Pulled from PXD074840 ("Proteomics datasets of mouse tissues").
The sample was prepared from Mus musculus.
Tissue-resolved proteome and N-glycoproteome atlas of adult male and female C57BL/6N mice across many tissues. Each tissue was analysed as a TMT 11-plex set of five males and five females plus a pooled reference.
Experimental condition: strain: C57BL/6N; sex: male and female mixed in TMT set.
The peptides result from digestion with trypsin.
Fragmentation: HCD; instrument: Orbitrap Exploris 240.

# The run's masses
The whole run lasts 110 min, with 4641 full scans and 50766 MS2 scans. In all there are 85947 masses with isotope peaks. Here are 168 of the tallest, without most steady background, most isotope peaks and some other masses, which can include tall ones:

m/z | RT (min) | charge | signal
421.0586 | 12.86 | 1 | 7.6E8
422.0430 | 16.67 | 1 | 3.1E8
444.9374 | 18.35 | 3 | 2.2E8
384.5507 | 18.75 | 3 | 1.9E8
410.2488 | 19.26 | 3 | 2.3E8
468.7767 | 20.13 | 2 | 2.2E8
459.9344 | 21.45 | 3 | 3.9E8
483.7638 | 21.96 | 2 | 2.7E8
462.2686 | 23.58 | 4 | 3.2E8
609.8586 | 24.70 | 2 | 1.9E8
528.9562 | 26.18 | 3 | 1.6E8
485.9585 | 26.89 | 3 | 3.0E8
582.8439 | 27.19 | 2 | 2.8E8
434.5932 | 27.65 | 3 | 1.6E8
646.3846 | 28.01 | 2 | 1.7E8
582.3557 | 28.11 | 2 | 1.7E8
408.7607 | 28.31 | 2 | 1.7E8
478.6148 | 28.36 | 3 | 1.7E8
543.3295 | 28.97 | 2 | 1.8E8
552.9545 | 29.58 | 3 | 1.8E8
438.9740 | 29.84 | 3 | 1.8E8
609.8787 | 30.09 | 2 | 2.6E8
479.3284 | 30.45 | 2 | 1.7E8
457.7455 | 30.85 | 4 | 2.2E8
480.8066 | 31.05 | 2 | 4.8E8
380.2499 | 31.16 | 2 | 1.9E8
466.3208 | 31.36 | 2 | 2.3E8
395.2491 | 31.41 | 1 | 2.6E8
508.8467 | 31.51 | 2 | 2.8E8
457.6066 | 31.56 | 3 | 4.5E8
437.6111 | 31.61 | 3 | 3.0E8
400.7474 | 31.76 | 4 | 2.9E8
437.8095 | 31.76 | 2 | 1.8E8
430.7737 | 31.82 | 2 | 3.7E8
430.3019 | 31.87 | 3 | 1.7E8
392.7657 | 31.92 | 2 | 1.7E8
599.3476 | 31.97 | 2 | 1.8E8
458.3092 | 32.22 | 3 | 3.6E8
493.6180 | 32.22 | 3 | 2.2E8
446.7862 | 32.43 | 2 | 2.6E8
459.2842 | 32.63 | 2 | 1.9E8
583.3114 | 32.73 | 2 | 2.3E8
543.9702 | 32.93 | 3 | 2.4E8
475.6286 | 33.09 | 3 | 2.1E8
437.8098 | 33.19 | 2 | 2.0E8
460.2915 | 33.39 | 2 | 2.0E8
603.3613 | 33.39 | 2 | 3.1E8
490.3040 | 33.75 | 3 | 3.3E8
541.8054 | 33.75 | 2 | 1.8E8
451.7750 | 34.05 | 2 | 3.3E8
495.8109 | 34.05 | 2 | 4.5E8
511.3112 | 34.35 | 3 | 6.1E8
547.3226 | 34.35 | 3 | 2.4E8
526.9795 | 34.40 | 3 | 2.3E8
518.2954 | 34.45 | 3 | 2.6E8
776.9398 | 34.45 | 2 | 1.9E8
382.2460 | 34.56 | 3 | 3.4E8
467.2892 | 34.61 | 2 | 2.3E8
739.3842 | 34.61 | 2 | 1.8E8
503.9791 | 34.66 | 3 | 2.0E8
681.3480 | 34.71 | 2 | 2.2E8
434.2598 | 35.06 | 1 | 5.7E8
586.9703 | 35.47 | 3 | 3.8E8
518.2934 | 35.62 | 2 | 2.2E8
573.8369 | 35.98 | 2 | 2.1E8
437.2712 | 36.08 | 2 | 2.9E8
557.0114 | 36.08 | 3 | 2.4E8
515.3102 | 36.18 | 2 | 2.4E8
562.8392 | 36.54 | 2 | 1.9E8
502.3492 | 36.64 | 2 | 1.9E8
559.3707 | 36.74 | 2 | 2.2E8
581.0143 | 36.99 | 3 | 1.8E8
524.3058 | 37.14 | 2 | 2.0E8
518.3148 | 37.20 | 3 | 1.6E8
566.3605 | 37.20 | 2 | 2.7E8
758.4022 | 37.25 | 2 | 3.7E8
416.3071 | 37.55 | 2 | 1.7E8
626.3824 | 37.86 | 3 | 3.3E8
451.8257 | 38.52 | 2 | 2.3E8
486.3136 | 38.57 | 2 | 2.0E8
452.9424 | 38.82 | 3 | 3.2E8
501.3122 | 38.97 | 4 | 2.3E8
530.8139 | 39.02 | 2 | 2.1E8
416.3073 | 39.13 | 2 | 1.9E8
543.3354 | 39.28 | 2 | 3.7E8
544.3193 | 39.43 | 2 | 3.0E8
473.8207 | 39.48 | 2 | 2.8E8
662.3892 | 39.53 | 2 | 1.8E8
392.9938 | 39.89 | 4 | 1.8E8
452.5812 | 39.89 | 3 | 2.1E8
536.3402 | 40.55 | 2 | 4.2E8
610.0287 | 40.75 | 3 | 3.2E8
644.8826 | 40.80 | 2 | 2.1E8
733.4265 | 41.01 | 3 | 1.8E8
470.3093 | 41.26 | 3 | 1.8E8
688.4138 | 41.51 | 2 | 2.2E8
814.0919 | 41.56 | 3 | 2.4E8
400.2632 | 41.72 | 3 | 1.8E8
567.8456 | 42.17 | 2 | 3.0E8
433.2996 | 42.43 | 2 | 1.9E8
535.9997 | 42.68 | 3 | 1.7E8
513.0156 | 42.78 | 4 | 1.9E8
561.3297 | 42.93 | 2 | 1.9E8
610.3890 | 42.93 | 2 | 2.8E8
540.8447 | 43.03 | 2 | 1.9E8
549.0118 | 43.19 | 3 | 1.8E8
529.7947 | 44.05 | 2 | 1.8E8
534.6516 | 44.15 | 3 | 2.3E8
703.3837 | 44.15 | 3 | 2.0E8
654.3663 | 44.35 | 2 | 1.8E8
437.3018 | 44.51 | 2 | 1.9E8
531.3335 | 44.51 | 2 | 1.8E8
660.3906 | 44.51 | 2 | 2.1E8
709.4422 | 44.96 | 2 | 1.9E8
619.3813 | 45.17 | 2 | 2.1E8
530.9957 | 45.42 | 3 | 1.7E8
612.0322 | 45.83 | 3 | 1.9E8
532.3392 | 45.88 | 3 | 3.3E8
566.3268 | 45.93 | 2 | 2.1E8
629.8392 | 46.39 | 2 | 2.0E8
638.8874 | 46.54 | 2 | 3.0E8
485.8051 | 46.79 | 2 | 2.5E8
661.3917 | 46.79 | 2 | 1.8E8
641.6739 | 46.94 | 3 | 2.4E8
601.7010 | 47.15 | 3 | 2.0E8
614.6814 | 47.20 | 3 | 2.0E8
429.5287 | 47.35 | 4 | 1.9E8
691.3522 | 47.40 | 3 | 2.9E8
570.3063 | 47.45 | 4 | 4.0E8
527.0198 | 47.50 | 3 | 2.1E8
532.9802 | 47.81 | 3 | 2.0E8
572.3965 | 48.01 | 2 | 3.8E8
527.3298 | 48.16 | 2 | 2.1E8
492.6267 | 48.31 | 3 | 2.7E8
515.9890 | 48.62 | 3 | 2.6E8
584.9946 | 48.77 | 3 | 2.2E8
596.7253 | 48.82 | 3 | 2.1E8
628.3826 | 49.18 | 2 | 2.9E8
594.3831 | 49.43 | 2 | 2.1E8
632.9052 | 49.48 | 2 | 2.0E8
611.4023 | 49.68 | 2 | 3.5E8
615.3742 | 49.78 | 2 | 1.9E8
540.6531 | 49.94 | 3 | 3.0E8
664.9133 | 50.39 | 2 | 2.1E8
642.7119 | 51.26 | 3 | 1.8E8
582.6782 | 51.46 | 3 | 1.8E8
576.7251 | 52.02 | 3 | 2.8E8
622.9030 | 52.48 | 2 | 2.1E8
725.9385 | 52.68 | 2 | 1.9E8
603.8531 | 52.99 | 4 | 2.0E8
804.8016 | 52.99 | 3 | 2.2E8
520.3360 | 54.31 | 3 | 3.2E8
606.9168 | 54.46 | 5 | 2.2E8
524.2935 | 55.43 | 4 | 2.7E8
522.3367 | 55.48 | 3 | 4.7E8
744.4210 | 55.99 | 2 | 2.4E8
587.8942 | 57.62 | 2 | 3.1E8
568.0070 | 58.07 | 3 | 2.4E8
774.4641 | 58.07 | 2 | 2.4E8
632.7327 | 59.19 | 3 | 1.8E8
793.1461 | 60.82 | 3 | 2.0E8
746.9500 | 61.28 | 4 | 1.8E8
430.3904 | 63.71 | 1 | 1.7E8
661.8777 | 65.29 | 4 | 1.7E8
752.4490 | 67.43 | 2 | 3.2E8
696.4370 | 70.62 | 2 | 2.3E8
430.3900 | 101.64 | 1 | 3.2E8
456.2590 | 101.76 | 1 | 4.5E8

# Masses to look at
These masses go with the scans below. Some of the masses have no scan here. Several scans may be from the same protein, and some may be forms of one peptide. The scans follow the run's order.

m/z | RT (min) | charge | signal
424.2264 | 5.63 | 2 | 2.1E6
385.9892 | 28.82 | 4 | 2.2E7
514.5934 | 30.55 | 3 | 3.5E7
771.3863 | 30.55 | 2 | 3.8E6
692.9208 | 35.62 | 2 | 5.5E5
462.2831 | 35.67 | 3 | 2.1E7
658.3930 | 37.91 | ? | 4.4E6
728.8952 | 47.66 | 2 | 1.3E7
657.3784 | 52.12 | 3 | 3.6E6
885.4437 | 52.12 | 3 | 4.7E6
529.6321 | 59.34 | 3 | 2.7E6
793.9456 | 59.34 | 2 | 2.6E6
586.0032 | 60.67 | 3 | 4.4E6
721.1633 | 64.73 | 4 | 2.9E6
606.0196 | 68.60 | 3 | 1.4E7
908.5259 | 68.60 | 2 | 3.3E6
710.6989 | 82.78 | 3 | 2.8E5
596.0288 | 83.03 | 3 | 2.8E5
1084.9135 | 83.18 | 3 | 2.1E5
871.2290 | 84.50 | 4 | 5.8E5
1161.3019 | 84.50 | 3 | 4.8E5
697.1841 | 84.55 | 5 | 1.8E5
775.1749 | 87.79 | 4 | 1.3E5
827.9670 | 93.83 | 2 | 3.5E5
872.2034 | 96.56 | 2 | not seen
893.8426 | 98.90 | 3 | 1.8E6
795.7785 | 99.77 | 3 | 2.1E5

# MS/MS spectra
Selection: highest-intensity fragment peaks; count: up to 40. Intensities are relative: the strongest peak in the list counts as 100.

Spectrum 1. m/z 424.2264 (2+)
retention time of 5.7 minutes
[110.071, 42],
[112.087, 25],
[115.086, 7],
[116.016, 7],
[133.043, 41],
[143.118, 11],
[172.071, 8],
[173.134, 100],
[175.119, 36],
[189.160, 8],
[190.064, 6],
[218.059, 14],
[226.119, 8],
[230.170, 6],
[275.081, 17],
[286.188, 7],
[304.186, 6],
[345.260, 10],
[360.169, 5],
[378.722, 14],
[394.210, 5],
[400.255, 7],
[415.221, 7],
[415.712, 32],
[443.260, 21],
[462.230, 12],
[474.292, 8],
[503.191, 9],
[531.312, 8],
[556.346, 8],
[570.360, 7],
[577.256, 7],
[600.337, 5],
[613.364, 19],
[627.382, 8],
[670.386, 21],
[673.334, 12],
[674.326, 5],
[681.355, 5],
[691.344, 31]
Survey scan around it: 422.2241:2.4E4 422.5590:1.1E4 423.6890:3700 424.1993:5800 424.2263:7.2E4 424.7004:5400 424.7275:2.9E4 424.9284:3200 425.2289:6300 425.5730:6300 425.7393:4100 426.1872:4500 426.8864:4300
Matches: no peptide assigned

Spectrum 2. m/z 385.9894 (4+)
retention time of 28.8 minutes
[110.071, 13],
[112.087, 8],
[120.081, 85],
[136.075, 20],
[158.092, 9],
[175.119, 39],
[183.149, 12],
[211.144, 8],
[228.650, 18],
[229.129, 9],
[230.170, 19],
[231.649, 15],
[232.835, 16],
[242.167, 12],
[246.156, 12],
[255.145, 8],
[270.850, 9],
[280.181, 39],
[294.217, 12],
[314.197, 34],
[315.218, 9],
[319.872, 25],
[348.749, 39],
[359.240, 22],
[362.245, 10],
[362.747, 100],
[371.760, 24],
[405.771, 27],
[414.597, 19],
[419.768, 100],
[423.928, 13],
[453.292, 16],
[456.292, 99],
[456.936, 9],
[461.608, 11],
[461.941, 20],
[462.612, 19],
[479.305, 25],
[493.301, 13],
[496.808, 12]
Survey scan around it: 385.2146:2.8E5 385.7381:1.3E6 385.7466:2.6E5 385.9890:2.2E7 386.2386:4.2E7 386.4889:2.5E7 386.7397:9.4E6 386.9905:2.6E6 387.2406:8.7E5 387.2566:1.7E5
Matches:
- [TMT6plex]-RYSYLK[TMT6plex]PR - 90%
From: ATP synthase F(0) complex subunit e, mitochondrial (Atp5me, Q06185)
Annotation:
| m/z | ion |
|---|---|
| 112.087 | imm. R-NH3 |
| 136.075 | imm. Y |
| 158.092 | y1-NH3 |
| 175.119 | y1 |
| 230.170 | intact tag |
| 255.145 | y2-NH3 |
| 315.218 | y3²⁺ |
| 371.760 | y4²⁺ |
| 423.928 | b6³⁺ |
| 453.292 | y5²⁺ |
| 496.808 | y6²⁺ |

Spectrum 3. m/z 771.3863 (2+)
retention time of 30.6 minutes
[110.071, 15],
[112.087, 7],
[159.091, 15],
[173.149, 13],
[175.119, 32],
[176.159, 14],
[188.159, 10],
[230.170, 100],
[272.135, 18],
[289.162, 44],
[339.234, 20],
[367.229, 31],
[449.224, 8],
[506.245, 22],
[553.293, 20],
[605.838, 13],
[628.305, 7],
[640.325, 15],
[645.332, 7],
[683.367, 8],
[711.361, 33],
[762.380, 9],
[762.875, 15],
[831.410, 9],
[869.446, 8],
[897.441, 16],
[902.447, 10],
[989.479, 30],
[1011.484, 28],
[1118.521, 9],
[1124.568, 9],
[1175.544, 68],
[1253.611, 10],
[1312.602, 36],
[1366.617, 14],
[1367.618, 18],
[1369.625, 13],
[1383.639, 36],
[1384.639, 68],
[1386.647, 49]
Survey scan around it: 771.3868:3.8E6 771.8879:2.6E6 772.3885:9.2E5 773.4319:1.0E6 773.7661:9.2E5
Matches:
- [TMT6plex]-HGESAWNLENR - 99%
From: Phosphoglycerate mutase 1 (Pgam1, Q9DBJ1)
Annotation:
| m/z | ion |
|---|---|
| 110.071 | imm. H |
| 112.087 | imm. R-NH3 |
| 159.091 | imm. W |
| 175.119 | y1 |
| 230.170 | intact tag |
| 272.135 | y2-NH3 |
| 289.162 | y2 |
| 339.234 | a1 |
| 367.229 | b1 |
| 449.224 | b6²⁺ |
| 506.245 | b7²⁺ |
| 553.293 | b3 |
| 628.305 | y5-NH3 |
| 640.325 | b4 |
| 645.332 | y5 |
| 683.367 | a5 |
| 711.361 | b5 |
| 762.380 | precursor-H2O²⁺ |
| 762.875 | precursor-NH3²⁺ |
| 831.410 | y6 |
| 869.446 | a6 |
| 897.441 | b6 |
| 902.447 | y7 |
| 989.479 | y8 |
| 1011.484 | b7 |
| 1118.521 | y9 |
| 1124.568 | b8 |
| 1175.544 | y10 |
| 1253.611 | b9 |

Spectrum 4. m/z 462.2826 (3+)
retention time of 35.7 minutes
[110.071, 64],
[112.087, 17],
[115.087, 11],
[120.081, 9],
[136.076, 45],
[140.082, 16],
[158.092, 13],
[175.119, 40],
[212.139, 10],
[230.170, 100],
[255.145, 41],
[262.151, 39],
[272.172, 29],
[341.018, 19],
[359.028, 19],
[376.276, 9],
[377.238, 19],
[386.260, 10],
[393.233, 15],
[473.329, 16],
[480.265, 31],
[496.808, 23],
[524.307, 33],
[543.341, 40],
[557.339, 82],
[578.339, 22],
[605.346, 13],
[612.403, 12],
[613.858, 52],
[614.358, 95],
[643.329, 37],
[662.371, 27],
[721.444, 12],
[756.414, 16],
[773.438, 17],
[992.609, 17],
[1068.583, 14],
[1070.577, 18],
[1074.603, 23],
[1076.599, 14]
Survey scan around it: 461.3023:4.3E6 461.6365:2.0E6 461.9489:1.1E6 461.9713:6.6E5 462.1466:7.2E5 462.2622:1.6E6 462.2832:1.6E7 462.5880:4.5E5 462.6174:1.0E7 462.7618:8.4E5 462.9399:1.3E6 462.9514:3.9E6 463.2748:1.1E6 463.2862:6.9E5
Matches:
- [TMT6plex]-YSYLK[TMT6plex]PR - 99%
From: ATP synthase F(0) complex subunit e, mitochondrial (Atp5me, Q06185)
Annotation:
| m/z | ion |
|---|---|
| 112.087 | imm. R-NH3 |
| 136.076 | imm. Y |
| 158.092 | y1-NH3 |
| 175.119 | y1 |
| 230.170 | intact tag |
| 255.145 | y2-NH3 |
| 272.172 | y2 |
| 393.233 | b1 |
| 480.265 | b2 |
| 496.808 | y6²⁺ |
| 557.339 | b5²⁺ |
| 612.403 | y3-NH3 |
| 643.329 | b3 |
| 721.444 | internal SYLK[TMT6plex] |
| 756.414 | b4 |
| 992.609 | y6 |

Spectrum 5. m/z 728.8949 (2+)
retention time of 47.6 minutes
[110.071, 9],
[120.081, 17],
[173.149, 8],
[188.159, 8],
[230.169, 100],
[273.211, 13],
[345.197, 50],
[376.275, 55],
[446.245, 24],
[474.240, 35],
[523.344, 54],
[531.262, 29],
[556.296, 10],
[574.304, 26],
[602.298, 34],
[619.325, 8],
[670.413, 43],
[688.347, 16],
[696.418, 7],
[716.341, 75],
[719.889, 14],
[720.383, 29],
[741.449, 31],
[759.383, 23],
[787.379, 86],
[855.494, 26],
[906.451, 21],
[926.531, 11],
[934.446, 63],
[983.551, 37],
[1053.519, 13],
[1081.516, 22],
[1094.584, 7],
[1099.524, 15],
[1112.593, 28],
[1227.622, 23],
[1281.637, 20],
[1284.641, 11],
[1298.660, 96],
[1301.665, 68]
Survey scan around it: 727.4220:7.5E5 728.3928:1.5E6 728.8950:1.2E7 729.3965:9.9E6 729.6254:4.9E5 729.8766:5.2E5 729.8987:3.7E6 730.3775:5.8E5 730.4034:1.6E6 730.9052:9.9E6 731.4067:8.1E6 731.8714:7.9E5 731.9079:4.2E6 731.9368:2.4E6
Matches:
- [TMT6plex]-DEGANAFFK[TMT6plex] - 99%
From: ADP/ATP translocase 1 (Slc25a4, P48962)
Annotation:
| m/z | ion |
|---|---|
| 120.081 | imm. F |
| 230.169 | intact tag |
| 345.197 | b1 |
| 376.275 | y1 |
| 446.245 | a2 |
| 474.240 | b2 |
| 523.344 | y2 |
| 531.262 | b3 |
| 574.304 | a4 |
| 602.298 | b4 |
| 670.413 | y3 |
| 688.347 | a5 |
| 716.341 | b5 |
| 719.889 | precursor-H2O²⁺ |
| 720.383 | precursor-NH3²⁺ |
| 741.449 | y4 |
| 759.383 | a6 |
| 787.379 | b6 |
| 855.494 | y5 |
| 906.451 | a7 |
| 926.531 | y6 |
| 934.446 | b7 |
| 983.551 | y7 |
| 1053.519 | a8 |
| 1081.516 | b8 |
| 1094.584 | y8-H2O |
| 1112.593 | y8 |

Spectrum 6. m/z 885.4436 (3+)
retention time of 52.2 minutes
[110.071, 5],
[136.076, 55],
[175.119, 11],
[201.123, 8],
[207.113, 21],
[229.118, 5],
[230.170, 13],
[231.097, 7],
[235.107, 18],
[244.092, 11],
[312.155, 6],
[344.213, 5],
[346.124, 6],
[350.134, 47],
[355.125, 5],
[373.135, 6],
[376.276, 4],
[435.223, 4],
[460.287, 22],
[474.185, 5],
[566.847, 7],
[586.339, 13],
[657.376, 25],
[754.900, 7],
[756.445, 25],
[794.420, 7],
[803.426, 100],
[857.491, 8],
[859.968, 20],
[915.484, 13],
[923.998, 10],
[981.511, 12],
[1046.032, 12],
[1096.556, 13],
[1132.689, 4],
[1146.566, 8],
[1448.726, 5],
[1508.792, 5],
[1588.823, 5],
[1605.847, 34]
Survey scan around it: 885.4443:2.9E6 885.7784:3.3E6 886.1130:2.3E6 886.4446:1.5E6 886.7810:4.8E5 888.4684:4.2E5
Matches:
- YADLTEDQLPSC[Carbamidomethyl]ESLK[TMT6plex]DTIAR - 99%
From: Phosphoglycerate mutase 1 (Pgam1, Q9DBJ1)
Annotation:
| m/z | ion |
|---|---|
| 136.076 | imm. Y |
| 175.119 | y1 |
| 201.123 | internal SL |
| 207.113 | a2 |
| 229.118 | internal DL |
| 230.170 | intact tag |
| 231.097 | internal TE |
| 235.107 | b2 |
| 244.092 | internal DQ |
| 346.124 | internal TED |
| 350.134 | b3 |
| 355.125 | internal EDQ-H2O |
| 373.135 | internal EDQ |
| 460.287 | y4 |
| 474.185 | internal TEDQ |
| 566.847 | y8²⁺ |
| 754.900 | y11²⁺ |
| 794.420 | y12-H2O²⁺ |
| 803.426 | y12²⁺ |
| 859.968 | y13²⁺ |
| 915.484 | y14-NH3²⁺ |
| 923.998 | y14²⁺ |
| 981.511 | y15²⁺ |
| 1046.032 | y16²⁺ |
| 1096.556 | y17²⁺ |
| 1132.689 | y8 |
| 1508.792 | y11 |
| 1588.823 | y12-NH3 |
| 1605.847 | y12 |

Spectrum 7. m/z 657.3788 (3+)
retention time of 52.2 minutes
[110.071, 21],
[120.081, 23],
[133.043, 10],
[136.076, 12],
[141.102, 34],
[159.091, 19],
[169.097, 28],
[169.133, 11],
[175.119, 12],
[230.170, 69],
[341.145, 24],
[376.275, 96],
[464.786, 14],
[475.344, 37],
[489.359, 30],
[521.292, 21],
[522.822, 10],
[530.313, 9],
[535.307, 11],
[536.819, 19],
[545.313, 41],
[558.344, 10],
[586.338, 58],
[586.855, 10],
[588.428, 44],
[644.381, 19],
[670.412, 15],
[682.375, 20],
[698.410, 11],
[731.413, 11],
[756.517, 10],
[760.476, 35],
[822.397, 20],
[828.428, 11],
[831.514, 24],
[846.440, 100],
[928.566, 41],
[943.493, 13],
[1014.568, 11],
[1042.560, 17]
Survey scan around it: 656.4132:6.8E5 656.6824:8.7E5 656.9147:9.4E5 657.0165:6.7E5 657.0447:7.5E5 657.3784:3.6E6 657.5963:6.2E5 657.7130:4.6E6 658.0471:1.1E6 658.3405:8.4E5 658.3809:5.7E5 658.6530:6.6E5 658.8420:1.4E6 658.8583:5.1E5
Matches:
- [TMT6plex]-SVEVSDPVPAGDLVK[TMT6plex] - 99%
From: Protein-glutamine gamma-glutamyltransferase 2 (Tgm2, P21981)
Annotation:
| m/z | ion |
|---|---|
| 141.102 | internal PA-CO |
| 169.097 | internal PA |
| 230.170 | intact tag |
| 341.145 | internal PAGD |
| 376.275 | y1 |
| 464.786 | y7²⁺ |
| 475.344 | y2 |
| 545.313 | b3 |
| 588.428 | y3 |
| 644.381 | b4 |
| 731.413 | b5 |
| 760.476 | y5 |
| 828.428 | b6-H2O |
| 831.514 | y6 |
| 846.440 | b6 |
| 928.566 | y7 |
| 943.493 | b7 |
| 1014.568 | a8 |
| 1042.560 | b8 |

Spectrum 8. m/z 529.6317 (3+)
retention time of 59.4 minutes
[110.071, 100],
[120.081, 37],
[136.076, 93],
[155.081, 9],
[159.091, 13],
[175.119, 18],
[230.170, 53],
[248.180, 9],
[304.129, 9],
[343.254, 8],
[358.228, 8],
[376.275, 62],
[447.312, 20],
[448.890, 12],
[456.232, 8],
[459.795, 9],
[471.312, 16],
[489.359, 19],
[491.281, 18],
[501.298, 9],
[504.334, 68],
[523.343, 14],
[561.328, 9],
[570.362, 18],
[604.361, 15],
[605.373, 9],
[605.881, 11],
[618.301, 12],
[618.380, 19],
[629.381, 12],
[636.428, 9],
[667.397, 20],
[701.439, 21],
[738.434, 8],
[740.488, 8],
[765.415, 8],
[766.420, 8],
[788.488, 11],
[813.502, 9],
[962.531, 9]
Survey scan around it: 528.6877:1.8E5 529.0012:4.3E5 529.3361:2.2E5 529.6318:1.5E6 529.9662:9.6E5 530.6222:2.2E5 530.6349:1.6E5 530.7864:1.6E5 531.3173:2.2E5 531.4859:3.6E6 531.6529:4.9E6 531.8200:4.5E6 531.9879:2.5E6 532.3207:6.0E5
Matches:
- YSALIIGMAYGAK[TMT6plex] - 90%
From: ATP synthase F(0) complex subunit e, mitochondrial (Atp5me, Q06185)
Annotation:
| m/z | ion |
|---|---|
| 136.076 | imm. Y |
| 230.170 | intact tag |
| 304.129 | b3-H2O |
| 376.275 | y1 |
| 447.312 | y2 |
| 504.334 | y3 |
| 667.397 | y4 |
| 738.434 | y5 |

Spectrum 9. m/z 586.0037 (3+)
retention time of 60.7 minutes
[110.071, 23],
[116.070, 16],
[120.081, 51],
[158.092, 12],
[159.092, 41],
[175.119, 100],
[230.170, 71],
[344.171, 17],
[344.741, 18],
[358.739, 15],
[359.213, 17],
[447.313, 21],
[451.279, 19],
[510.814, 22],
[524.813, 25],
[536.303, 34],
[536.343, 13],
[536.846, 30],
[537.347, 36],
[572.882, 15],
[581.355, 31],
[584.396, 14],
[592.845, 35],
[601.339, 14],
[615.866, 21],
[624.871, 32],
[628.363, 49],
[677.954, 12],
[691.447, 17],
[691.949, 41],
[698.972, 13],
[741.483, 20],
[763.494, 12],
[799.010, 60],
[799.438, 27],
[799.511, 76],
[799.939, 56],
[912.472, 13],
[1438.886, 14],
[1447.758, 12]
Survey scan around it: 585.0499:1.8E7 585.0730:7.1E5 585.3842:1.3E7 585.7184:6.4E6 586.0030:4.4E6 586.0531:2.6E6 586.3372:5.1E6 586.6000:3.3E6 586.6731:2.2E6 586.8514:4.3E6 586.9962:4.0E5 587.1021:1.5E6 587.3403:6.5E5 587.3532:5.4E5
Matches:
- [TMT6plex]-K[TMT6plex]EQGFLSFWR - 99%
From: ADP/ATP translocase 1 (Slc25a4, P48962)
Annotation:
| m/z | ion |
|---|---|
| 120.081 | imm. F |
| 158.092 | y1-NH3 |
| 159.092 | imm. W |
| 175.119 | y1 |
| 230.170 | intact tag |
| 344.171 | y2-NH3 |
| 358.739 | b2²⁺ |
| 451.279 | b4²⁺ |
| 524.813 | b5²⁺ |
| 581.355 | b6²⁺ |
| 615.866 | b7-H2O²⁺ |
| 624.871 | b7²⁺ |
| 912.472 | y7 |

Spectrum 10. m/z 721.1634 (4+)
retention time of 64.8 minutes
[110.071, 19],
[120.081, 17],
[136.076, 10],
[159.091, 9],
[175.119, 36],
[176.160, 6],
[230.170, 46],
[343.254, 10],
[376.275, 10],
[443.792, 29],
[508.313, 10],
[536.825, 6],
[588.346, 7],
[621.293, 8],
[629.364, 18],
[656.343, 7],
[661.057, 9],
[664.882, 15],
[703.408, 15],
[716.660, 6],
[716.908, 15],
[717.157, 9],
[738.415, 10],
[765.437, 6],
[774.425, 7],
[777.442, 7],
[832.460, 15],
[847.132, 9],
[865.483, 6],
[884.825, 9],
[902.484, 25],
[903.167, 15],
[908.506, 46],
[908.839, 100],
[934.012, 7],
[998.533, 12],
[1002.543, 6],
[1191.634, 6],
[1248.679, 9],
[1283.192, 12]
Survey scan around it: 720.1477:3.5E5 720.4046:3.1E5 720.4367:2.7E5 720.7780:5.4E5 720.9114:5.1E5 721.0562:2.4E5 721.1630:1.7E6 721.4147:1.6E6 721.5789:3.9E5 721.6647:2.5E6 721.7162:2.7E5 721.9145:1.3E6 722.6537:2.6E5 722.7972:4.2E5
Matches:
- [TMT6plex]-IAK[TMT6plex]DEGANAFFK[TMT6plex]GAWSNVLR - 99%
From: ADP/ATP translocase 1 (Slc25a4, P48962)
Annotation:
| m/z | ion |
|---|---|
| 120.081 | imm. F |
| 159.091 | imm. W |
| 175.119 | y1 |
| 230.170 | intact tag |
| 343.254 | b1 |
| 443.792 | b4²⁺ |
| 508.313 | b5²⁺ |
| 536.825 | b6²⁺ |
| 588.346 | y5 |
| 629.364 | b8²⁺ |
| 664.882 | b9²⁺ |
| 703.408 | b14³⁺ |
| 716.660 | precursor-H2O⁴⁺ |
| 716.908 | precursor-NH3⁴⁺ |
| 717.157 | precursor-NH3⁴⁺ 13C |
| 738.415 | b10²⁺ |
| 765.437 | b15³⁺ |
| 774.425 | y6 |
| 777.442 | y11²⁺ |
| 832.460 | b17³⁺ |
| 847.132 | y19³⁺ |
| 865.483 | b18³⁺ |
| 902.484 | y8 |
| 934.012 | y15²⁺ |
| 998.533 | y16²⁺ |

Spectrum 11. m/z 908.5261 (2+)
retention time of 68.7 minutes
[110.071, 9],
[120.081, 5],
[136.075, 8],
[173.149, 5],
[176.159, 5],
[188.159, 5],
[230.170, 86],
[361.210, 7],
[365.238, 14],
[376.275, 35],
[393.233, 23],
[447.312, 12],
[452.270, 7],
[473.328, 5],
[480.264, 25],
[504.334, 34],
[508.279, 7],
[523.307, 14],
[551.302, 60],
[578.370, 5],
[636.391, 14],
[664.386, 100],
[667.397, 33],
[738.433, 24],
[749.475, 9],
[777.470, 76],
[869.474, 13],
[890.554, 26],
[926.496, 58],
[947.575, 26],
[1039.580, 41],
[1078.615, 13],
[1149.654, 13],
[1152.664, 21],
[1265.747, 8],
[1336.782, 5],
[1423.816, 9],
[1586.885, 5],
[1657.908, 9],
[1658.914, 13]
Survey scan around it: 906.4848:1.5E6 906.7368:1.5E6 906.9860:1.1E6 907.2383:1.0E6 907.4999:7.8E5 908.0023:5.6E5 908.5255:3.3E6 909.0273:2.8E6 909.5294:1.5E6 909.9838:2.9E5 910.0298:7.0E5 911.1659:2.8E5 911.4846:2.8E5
Relative to scan 8, this peptide measures about 229.16 Da heavier. Recurring here: that scan's y1, y2, y3, y4 and y5.
Matches:
- [TMT6plex]-YSALIIGMAYGAK[TMT6plex] - 99%
From: ATP synthase F(0) complex subunit e, mitochondrial (Atp5me, Q06185)
Annotation:
| m/z | ion |
|---|---|
| 136.075 | imm. Y |
| 230.170 | intact tag |
| 365.238 | a1 |
| 376.275 | y1 |
| 393.233 | b1 |
| 447.312 | y2 |
| 452.270 | a2 |
| 480.264 | b2 |
| 504.334 | y3 |
| 523.307 | a3 |
| 551.302 | b3 |
| 636.391 | a4 |
| 664.386 | b4 |
| 667.397 | y4 |
| 738.433 | y5 |
| 749.475 | a5 |
| 777.470 | b5 |
| 869.474 | y6 |
| 890.554 | b6 |
| 926.496 | y7 |
| 947.575 | b7 |
| 1039.580 | y8 |
| 1078.615 | b8 |
| 1149.654 | b9 |
| 1152.664 | y9 |
| 1265.747 | y10 |
| 1336.782 | y11 |
| 1423.816 | y12 |

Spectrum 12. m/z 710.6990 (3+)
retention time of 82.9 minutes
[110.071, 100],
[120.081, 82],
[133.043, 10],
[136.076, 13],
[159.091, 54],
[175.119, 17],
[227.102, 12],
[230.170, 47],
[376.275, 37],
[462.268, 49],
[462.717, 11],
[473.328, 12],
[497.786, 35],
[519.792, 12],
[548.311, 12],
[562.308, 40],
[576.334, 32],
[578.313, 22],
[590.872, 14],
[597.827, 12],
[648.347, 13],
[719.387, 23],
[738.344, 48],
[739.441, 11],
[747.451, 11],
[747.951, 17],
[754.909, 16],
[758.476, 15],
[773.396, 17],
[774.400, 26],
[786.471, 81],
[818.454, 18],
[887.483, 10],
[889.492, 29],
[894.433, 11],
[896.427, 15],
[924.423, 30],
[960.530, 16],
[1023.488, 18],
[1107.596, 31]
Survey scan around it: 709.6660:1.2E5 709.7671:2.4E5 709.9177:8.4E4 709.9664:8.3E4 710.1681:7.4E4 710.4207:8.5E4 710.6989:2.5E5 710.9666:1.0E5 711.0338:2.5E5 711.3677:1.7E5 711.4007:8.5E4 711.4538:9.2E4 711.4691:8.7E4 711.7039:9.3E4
Matches:
- [TMT6plex]-YGQC[Carbamidomethyl]WVFAAVAC[Carbamidomethyl]TVLR - 99%
From: Protein-glutamine gamma-glutamyltransferase 2 (Tgm2, P21981)
Annotation:
| m/z | ion |
|---|---|
| 120.081 | imm. F |
| 133.043 | imm. C(cam) |
| 136.076 | imm. Y |
| 159.091 | imm. W |
| 175.119 | y1 |
| 230.170 | intact tag |
| 578.313 | b3 |
| 648.347 | y5 |
| 719.387 | y6 |
| 738.344 | b4 |
| 818.454 | y7 |
| 889.492 | y8 |
| 896.427 | a5 |
| 924.423 | b5 |
| 960.530 | y9 |
| 1023.488 | b6 |
| 1107.596 | y10 |

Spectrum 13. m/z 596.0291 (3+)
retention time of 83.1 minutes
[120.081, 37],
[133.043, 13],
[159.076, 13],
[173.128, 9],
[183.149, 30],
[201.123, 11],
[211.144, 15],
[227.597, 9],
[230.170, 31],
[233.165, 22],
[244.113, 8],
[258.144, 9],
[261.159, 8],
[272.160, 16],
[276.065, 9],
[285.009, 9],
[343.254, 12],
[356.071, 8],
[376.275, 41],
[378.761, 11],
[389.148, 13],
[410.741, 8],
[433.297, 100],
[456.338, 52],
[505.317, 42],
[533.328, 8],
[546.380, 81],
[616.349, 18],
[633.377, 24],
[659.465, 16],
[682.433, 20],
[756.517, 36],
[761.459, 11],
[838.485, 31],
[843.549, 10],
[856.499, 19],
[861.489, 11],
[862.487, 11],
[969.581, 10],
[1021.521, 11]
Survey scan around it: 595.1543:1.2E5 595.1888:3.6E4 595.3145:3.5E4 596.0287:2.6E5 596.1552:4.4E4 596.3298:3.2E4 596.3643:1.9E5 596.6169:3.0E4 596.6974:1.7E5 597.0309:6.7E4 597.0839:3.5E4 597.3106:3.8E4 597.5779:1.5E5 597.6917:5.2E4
Matches:
- SALASVIMGLSPILGK[TMT6plex] - 99%
From: Serine/threonine-protein phosphatase 2A 65 kDa regulatory subunit A alpha isoform (Ppp2r1a, Q76MZ3)
Annotation:
| m/z | ion |
|---|---|
| 159.076 | b2 |
| 230.170 | intact tag |
| 258.144 | internal ASV |
| 272.160 | b3 |
| 376.275 | y1 |
| 378.761 | y5²⁺ |
| 433.297 | y2 |
| 546.380 | y3 |
| 659.465 | y4 |
| 756.517 | y5 |
| 843.549 | y6 |

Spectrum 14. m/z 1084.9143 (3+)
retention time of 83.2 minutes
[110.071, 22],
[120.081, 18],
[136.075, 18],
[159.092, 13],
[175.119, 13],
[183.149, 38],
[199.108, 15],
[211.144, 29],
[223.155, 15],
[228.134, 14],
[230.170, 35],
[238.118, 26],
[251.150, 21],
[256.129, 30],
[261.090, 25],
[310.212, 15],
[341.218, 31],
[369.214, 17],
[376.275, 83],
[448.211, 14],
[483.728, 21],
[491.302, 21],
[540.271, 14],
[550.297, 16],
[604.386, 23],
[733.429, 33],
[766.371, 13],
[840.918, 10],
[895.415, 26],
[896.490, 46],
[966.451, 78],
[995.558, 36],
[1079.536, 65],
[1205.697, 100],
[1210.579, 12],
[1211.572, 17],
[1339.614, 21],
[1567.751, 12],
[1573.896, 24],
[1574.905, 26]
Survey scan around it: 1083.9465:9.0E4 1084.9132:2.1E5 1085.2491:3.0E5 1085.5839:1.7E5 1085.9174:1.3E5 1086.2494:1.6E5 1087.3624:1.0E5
Matches:
- HLEGLSEEAIMELNLPTGIPIVYELDK[TMT6plex] - 99%
From: Phosphoglycerate mutase 1 (Pgam1, Q9DBJ1)
Annotation:
| m/z | ion |
|---|---|
| 110.071 | imm. H |
| 136.075 | imm. Y |
| 183.149 | internal LP-CO |
| 199.108 | internal PT |
| 211.144 | internal LP |
| 223.155 | a2 |
| 228.134 | internal LN |
| 230.170 | intact tag |
| 238.118 | internal PTG-H2O |
| 251.150 | b2 |
| 256.129 | internal PTG |
| 261.090 | internal ME |
| 310.212 | internal PIV |
| 341.218 | internal LNL |
| 369.214 | internal LPTG |
| 376.275 | y1 |
| 448.211 | b8²⁺ |
| 483.728 | b9²⁺ |
| 491.302 | y2 |
| 540.271 | b10²⁺ |
| 550.297 | b5 |
| 604.386 | y3 |
| 733.429 | y4 |
| 766.371 | b7 |
| 895.415 | b8 |
| 896.490 | y5 |
| 966.451 | b9 |
| 995.558 | y6 |
| 1079.536 | b10 |
| 1205.697 | y8 |
| 1210.579 | b11 |
| 1339.614 | b12 |
| 1573.896 | y12 |
| 1574.905 | y12 13C |

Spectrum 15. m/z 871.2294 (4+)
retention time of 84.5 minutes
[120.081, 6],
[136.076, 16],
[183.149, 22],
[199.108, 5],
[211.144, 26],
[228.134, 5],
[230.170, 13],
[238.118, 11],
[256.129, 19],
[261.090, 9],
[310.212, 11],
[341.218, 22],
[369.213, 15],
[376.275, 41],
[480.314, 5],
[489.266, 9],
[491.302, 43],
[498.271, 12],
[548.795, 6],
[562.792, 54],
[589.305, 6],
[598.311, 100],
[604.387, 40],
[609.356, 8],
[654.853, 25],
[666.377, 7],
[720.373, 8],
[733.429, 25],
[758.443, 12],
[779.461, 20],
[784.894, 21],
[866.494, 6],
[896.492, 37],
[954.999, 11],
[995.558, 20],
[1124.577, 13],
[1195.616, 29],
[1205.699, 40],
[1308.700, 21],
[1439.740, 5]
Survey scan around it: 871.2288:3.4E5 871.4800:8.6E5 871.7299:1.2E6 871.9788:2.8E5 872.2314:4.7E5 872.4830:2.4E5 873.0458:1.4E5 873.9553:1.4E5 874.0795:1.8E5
Against scan 14, the neutral mass is about 229.17 Da heavier. The peaks in common include scan 14's y1, y2, y3, y4, y5, y6 and y8. Moved by the same mass, divided by the ion's charge: scan 14's b2 to 480.314, b5 to 779.461, b8 to 1124.577, b8²⁺ to 562.792, b9 to 1195.616.
Matches:
- [TMT6plex]-HLEGLSEEAIMELNLPTGIPIVYELDK[TMT6plex] - 99%
From: Phosphoglycerate mutase 1 (Pgam1, Q9DBJ1)
Annotation:
| m/z | ion |
|---|---|
| 136.076 | imm. Y |
| 183.149 | internal LP-CO |
| 199.108 | internal PT |
| 211.144 | internal LP |
| 228.134 | internal LN |
| 230.170 | intact tag |
| 238.118 | internal PTG-H2O |
| 256.129 | internal PTG |
| 261.090 | internal ME |
| 310.212 | internal PIV |
| 341.218 | internal LNL |
| 369.213 | internal LPTG |
| 376.275 | y1 |
| 480.314 | b2 |
| 489.266 | b7-H2O²⁺ |
| 491.302 | y2 |
| 498.271 | b7²⁺ |
| 562.792 | b8²⁺ |
| 589.305 | b9-H2O²⁺ |
| 598.311 | b9²⁺ |
| 604.387 | y3 |
| 609.356 | b3 |
| 654.853 | b10²⁺ |
| 666.377 | b4 |
| 720.373 | b11²⁺ |
| 733.429 | y4 |
| 779.461 | b5 |
| 784.894 | b12²⁺ |
| 866.494 | b6 |
| 896.492 | y5 |
| 954.999 | b15²⁺ |
| 995.558 | y6 |
| 1124.577 | b8 |
| 1195.616 | b9 |
| 1205.699 | y8 |
| 1308.700 | b10 |
| 1439.740 | b11 |

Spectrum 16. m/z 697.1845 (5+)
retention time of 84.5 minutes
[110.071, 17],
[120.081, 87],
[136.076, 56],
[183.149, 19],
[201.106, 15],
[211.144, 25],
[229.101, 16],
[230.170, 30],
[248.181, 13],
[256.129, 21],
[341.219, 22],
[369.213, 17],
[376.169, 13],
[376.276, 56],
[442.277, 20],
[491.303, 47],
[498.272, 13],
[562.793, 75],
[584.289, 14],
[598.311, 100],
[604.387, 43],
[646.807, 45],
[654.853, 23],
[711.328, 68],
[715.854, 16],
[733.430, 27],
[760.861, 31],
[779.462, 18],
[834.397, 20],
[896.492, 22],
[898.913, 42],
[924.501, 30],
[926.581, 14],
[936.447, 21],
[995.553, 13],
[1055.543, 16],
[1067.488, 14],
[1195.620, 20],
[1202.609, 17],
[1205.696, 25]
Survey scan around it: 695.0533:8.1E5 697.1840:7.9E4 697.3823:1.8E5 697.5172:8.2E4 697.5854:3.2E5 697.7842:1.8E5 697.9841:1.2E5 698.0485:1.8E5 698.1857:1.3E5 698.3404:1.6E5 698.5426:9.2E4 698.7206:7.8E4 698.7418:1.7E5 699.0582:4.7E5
Same neutral mass as scan 15, at another charge and at about the same time. The peaks in common include scan 15's b9²⁺, b10²⁺, y1, y2, y3, y4, y5 and y8.
Matches:
- [TMT6plex]-HLEGLSEEAIMELNLPTGIPIVYELDK[TMT6plex] - 90%
From: Phosphoglycerate mutase 1 (Pgam1, Q9DBJ1)
Annotation:
| m/z | ion |
|---|---|
| 110.071 | imm. H |
| 136.076 | imm. Y |
| 183.149 | internal LP-CO |
| 211.144 | internal LP |
| 230.170 | intact tag |
| 256.129 | internal PTG |
| 341.219 | internal LNL |
| 369.213 | internal LPTG |
| 376.276 | y1 |
| 491.303 | y2 |
| 498.272 | b7²⁺ |
| 562.793 | b8²⁺ |
| 598.311 | b9²⁺ |
| 604.387 | y3 |
| 654.853 | b10²⁺ |
| 733.430 | y4 |
| 779.462 | b5 |
| 896.492 | y5 |
| 1195.620 | b9 |
| 1205.696 | y8 |

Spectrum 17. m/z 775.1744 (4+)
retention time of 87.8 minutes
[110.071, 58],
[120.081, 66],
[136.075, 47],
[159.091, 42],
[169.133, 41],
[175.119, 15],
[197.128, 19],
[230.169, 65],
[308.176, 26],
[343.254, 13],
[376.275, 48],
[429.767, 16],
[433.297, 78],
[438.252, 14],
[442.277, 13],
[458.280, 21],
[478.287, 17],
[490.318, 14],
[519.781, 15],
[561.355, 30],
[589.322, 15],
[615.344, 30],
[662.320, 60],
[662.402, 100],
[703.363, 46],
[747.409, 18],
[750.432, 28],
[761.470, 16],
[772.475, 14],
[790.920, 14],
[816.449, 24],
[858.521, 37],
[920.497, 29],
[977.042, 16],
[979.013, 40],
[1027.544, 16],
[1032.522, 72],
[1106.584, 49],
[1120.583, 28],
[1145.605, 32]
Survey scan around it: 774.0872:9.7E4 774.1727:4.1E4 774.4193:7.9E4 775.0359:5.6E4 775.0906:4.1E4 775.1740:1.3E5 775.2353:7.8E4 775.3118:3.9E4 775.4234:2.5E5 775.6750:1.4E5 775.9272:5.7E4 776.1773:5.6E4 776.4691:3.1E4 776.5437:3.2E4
Matches:
- [TMT6plex]-IDMNLTDLLGELQRDPWPVTQGK[TMT6plex] - 99%
From: Protein transport protein Sec23B (Sec23b, Q9D662)
Annotation:
| m/z | ion |
|---|---|
| 159.091 | imm. W |
| 169.133 | internal PV-CO |
| 197.128 | internal PV |
| 230.169 | intact tag |
| 343.254 | b1 |
| 376.275 | y1 |
| 429.767 | y6²⁺ |
| 433.297 | y2 |
| 458.280 | b2 |
| 561.355 | y3 |
| 589.322 | b3 |
| 662.402 | y4 |
| 703.363 | b4 |
| 761.470 | y5 |
| 816.449 | b5 |
| 858.521 | y6 |
| 920.497 | y14²⁺ |
| 977.042 | y15²⁺ |
| 979.013 | b15²⁺ |
| 1027.544 | b16²⁺ |
| 1032.522 | b7 |
| 1120.583 | b17²⁺ |
| 1145.605 | b8 |

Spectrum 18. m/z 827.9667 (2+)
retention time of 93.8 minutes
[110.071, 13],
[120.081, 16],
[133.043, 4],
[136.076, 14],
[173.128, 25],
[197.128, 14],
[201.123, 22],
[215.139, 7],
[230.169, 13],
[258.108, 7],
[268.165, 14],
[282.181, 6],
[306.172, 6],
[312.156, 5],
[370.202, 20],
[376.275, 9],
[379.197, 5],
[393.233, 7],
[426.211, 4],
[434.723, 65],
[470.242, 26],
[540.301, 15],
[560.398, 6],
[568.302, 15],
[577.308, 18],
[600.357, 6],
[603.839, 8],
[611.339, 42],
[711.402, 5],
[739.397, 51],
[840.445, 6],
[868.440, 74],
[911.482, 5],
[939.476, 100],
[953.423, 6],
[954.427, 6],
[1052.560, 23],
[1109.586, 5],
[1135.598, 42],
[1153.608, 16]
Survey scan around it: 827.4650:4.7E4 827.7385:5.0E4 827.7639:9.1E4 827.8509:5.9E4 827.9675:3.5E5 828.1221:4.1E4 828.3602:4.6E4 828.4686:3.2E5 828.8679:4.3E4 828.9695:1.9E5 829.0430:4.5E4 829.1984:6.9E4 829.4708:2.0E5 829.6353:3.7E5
Matches:
- [TMT6plex]-YFAQEALTVLSLA - 99%
From: Serine/threonine-protein phosphatase 2A 65 kDa regulatory subunit A alpha isoform (Ppp2r1a, Q76MZ3)
Annotation:
| m/z | ion |
|---|---|
| 120.081 | imm. F |
| 136.076 | imm. Y |
| 173.128 | internal TV-CO |
| 197.128 | internal LT-H2O |
| 201.123 | internal TV |
| 215.139 | internal LT |
| 230.169 | intact tag |
| 258.108 | internal QE |
| 393.233 | b1 |
| 540.301 | b2 |
| 611.339 | b3 |
| 711.402 | a4 |
| 739.397 | b4 |
| 840.445 | a5 |
| 868.440 | b5 |
| 911.482 | a6 |
| 939.476 | b6 |
| 1052.560 | b7 |
| 1135.598 | b8-H2O |
| 1153.608 | b8 |

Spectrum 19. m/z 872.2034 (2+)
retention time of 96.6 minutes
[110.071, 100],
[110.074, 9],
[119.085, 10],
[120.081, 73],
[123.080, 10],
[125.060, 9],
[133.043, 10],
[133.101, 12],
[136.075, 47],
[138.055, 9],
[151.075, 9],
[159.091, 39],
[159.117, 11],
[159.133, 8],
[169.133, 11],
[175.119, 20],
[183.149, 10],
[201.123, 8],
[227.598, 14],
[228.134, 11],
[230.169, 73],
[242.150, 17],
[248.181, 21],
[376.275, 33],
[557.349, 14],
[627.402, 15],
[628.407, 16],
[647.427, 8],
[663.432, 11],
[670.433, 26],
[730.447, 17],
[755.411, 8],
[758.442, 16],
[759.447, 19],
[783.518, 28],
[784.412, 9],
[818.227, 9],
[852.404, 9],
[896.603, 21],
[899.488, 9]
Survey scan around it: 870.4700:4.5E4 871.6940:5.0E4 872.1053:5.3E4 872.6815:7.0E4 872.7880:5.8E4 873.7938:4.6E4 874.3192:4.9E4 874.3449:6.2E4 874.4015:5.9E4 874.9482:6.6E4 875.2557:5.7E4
Matches: none found

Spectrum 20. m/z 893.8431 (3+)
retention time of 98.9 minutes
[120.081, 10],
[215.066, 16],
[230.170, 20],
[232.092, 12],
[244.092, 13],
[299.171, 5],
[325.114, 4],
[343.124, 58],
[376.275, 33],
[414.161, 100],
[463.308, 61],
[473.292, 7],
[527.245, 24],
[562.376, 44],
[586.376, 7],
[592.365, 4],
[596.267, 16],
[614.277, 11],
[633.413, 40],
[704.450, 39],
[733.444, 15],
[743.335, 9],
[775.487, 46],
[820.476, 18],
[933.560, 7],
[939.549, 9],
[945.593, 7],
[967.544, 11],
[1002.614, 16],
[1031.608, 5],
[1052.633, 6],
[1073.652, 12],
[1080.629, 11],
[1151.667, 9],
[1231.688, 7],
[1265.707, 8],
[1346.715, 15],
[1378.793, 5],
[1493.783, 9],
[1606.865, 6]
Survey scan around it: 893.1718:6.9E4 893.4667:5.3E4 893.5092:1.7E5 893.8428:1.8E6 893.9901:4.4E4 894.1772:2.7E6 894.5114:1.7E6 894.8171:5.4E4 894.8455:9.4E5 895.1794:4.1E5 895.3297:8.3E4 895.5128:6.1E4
Matches:
- [Acetyl]-GDQALSFLK[TMT6plex]DFLAGGIAAAVSK[TMT6plex] - 99%
From: ADP/ATP translocase 1 (Slc25a4, P48962)
Annotation:
| m/z | ion |
|---|---|
| 120.081 | imm. F |
| 215.066 | b2 |
| 230.170 | intact tag |
| 244.092 | internal DQ |
| 299.171 | internal LAGG |
| 325.114 | b3-H2O |
| 343.124 | b3 |
| 376.275 | y1 |
| 414.161 | b4 |
| 463.308 | y2 |
| 473.292 | internal K[TMT6plex]D |
| 527.245 | b5 |
| 562.376 | y3 |
| 586.376 | internal LK[TMT6plex]D |
| 596.267 | b6-H2O |
| 614.277 | b6 |
| 633.413 | y4 |
| 704.450 | y5 |
| 733.444 | internal FLK[TMT6plex]D |
| 743.335 | b7-H2O |
| 775.487 | y6 |
| 945.593 | y8 |
| 1002.614 | y9 |
| 1073.652 | y10 |
| 1231.688 | b9 |
| 1346.715 | b10 |
| 1493.783 | b11 |
| 1606.865 | b12 |

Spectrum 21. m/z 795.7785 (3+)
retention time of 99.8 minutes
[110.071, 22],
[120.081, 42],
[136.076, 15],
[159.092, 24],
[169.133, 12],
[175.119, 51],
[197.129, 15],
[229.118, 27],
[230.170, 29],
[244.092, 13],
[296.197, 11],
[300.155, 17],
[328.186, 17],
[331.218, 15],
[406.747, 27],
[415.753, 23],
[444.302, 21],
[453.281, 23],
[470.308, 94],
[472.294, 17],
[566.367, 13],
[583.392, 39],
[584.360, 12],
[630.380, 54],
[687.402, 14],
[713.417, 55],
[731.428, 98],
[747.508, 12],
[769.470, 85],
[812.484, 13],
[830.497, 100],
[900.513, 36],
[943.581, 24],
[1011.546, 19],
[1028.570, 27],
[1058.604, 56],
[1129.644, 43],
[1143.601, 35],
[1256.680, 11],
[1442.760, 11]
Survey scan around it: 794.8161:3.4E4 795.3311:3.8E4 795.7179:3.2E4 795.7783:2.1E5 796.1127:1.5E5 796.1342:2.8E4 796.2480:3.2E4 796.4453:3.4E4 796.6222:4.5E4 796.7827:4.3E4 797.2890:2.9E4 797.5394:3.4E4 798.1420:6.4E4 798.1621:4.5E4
Matches:
- [TMT6plex]-TLWTVLDAIDQMWLPVVR - 99%
From: Phosphoglycerate mutase 1 (Pgam1, Q9DBJ1)
Annotation:
| m/z | ion |
|---|---|
| 159.092 | imm. W |
| 169.133 | internal PV-CO |
| 175.119 | y1 |
| 197.129 | internal PV |
| 229.118 | internal LD |
| 230.170 | intact tag |
| 244.092 | internal DQ |
| 296.197 | internal PVV |
| 300.155 | internal LDA |
| 328.186 | internal VLD |
| 331.218 | b1 |
| 444.302 | b2 |
| 453.281 | y4-NH3 |
| 470.308 | y4 |
| 566.367 | y5-NH3 |
| 583.392 | y5 |
| 630.380 | b3 |
| 713.417 | b4-H2O |
| 731.428 | b4 |
| 769.470 | y6 |
| 812.484 | b5-H2O |
| 830.497 | b5 |
| 900.513 | y7 |
| 943.581 | b6 |
| 1011.546 | y8-NH3 |
| 1028.570 | y8 |
| 1058.604 | b7 |
| 1129.644 | b8 |
| 1143.601 | y9 |
| 1256.680 | y10 |

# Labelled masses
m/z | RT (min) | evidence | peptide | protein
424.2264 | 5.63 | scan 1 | no label | -
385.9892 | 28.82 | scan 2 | [TMT6plex]-RYSYLK[TMT6plex]PR | Atp5me
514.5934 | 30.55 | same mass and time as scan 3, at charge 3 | [TMT6plex]-HGESAWNLENR | Pgam1
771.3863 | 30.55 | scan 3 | [TMT6plex]-HGESAWNLENR | Pgam1
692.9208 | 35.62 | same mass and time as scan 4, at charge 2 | [TMT6plex]-YSYLK[TMT6plex]PR | Atp5me
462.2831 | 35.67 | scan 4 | [TMT6plex]-YSYLK[TMT6plex]PR | Atp5me
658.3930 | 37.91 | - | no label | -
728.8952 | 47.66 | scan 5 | [TMT6plex]-DEGANAFFK[TMT6plex] | Slc25a4
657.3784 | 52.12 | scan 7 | [TMT6plex]-SVEVSDPVPAGDLVK[TMT6plex] | Tgm2
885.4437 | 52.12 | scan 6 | YADLTEDQLPSC[Carbamidomethyl]ESLK[TMT6plex]DTIAR | Pgam1
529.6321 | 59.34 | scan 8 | YSALIIGMAYGAK[TMT6plex] | Atp5me
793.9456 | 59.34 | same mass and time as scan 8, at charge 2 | YSALIIGMAYGAK[TMT6plex] | Atp5me
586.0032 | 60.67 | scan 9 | [TMT6plex]-K[TMT6plex]EQGFLSFWR | Slc25a4
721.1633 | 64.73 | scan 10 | [TMT6plex]-IAK[TMT6plex]DEGANAFFK[TMT6plex]GAWSNVLR | Slc25a4
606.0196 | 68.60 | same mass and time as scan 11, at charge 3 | [TMT6plex]-YSALIIGMAYGAK[TMT6plex] | Atp5me
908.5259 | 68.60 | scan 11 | [TMT6plex]-YSALIIGMAYGAK[TMT6plex] | Atp5me
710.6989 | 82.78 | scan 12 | [TMT6plex]-YGQC[Carbamidomethyl]WVFAAVAC[Carbamidomethyl]TVLR | Tgm2
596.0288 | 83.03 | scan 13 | SALASVIMGLSPILGK[TMT6plex] | Ppp2r1a
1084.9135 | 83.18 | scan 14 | HLEGLSEEAIMELNLPTGIPIVYELDK[TMT6plex] | Pgam1
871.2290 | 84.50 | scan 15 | [TMT6plex]-HLEGLSEEAIMELNLPTGIPIVYELDK[TMT6plex] | Pgam1
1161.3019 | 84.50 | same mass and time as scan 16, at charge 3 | [TMT6plex]-HLEGLSEEAIMELNLPTGIPIVYELDK[TMT6plex] | Pgam1
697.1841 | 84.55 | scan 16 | [TMT6plex]-HLEGLSEEAIMELNLPTGIPIVYELDK[TMT6plex] | Pgam1
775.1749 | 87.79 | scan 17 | [TMT6plex]-IDMNLTDLLGELQRDPWPVTQGK[TMT6plex] | Sec23b
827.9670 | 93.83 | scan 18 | [TMT6plex]-YFAQEALTVLSLA | Ppp2r1a
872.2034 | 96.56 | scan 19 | no label | -
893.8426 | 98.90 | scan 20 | [Acetyl]-GDQALSFLK[TMT6plex]DFLAGGIAAAVSK[TMT6plex] | Slc25a4
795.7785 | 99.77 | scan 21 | [TMT6plex]-TLWTVLDAIDQMWLPVVR | Pgam1

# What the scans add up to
- Scans 2, 4, 8 and 11: 3 peptides of ATP synthase F(0) complex subunit e, mitochondrial (Atp5me, Q06185). These scans cover residues 16-36 of its 71 residues.
- Scans 3, 6, 14, 15, 16 and 21: 4 peptides of Phosphoglycerate mutase 1 (Pgam1, Q9DBJ1). These scans cover residues 11-21, 66-83, 142-162 and 196-222 of its 254 residues.
- Scans 5, 9, 10 and 20: 4 peptides of ADP/ATP translocase 1 (Slc25a4, P48962). These scans cover residues 2-23, 63-72 and 261-280 of its 298 residues.
- Scans 7 and 12: 2 peptides of Protein-glutamine gamma-glutamyltransferase 2 (Tgm2, P21981). These scans cover residues 274-289 and 634-648 of its 686 residues.
- Scans 13 and 18: 2 peptides of Serine/threonine-protein phosphatase 2A 65 kDa regulatory subunit A alpha isoform (Ppp2r1a, Q76MZ3). These scans cover residues 343-358 and 577-589 of its 589 residues.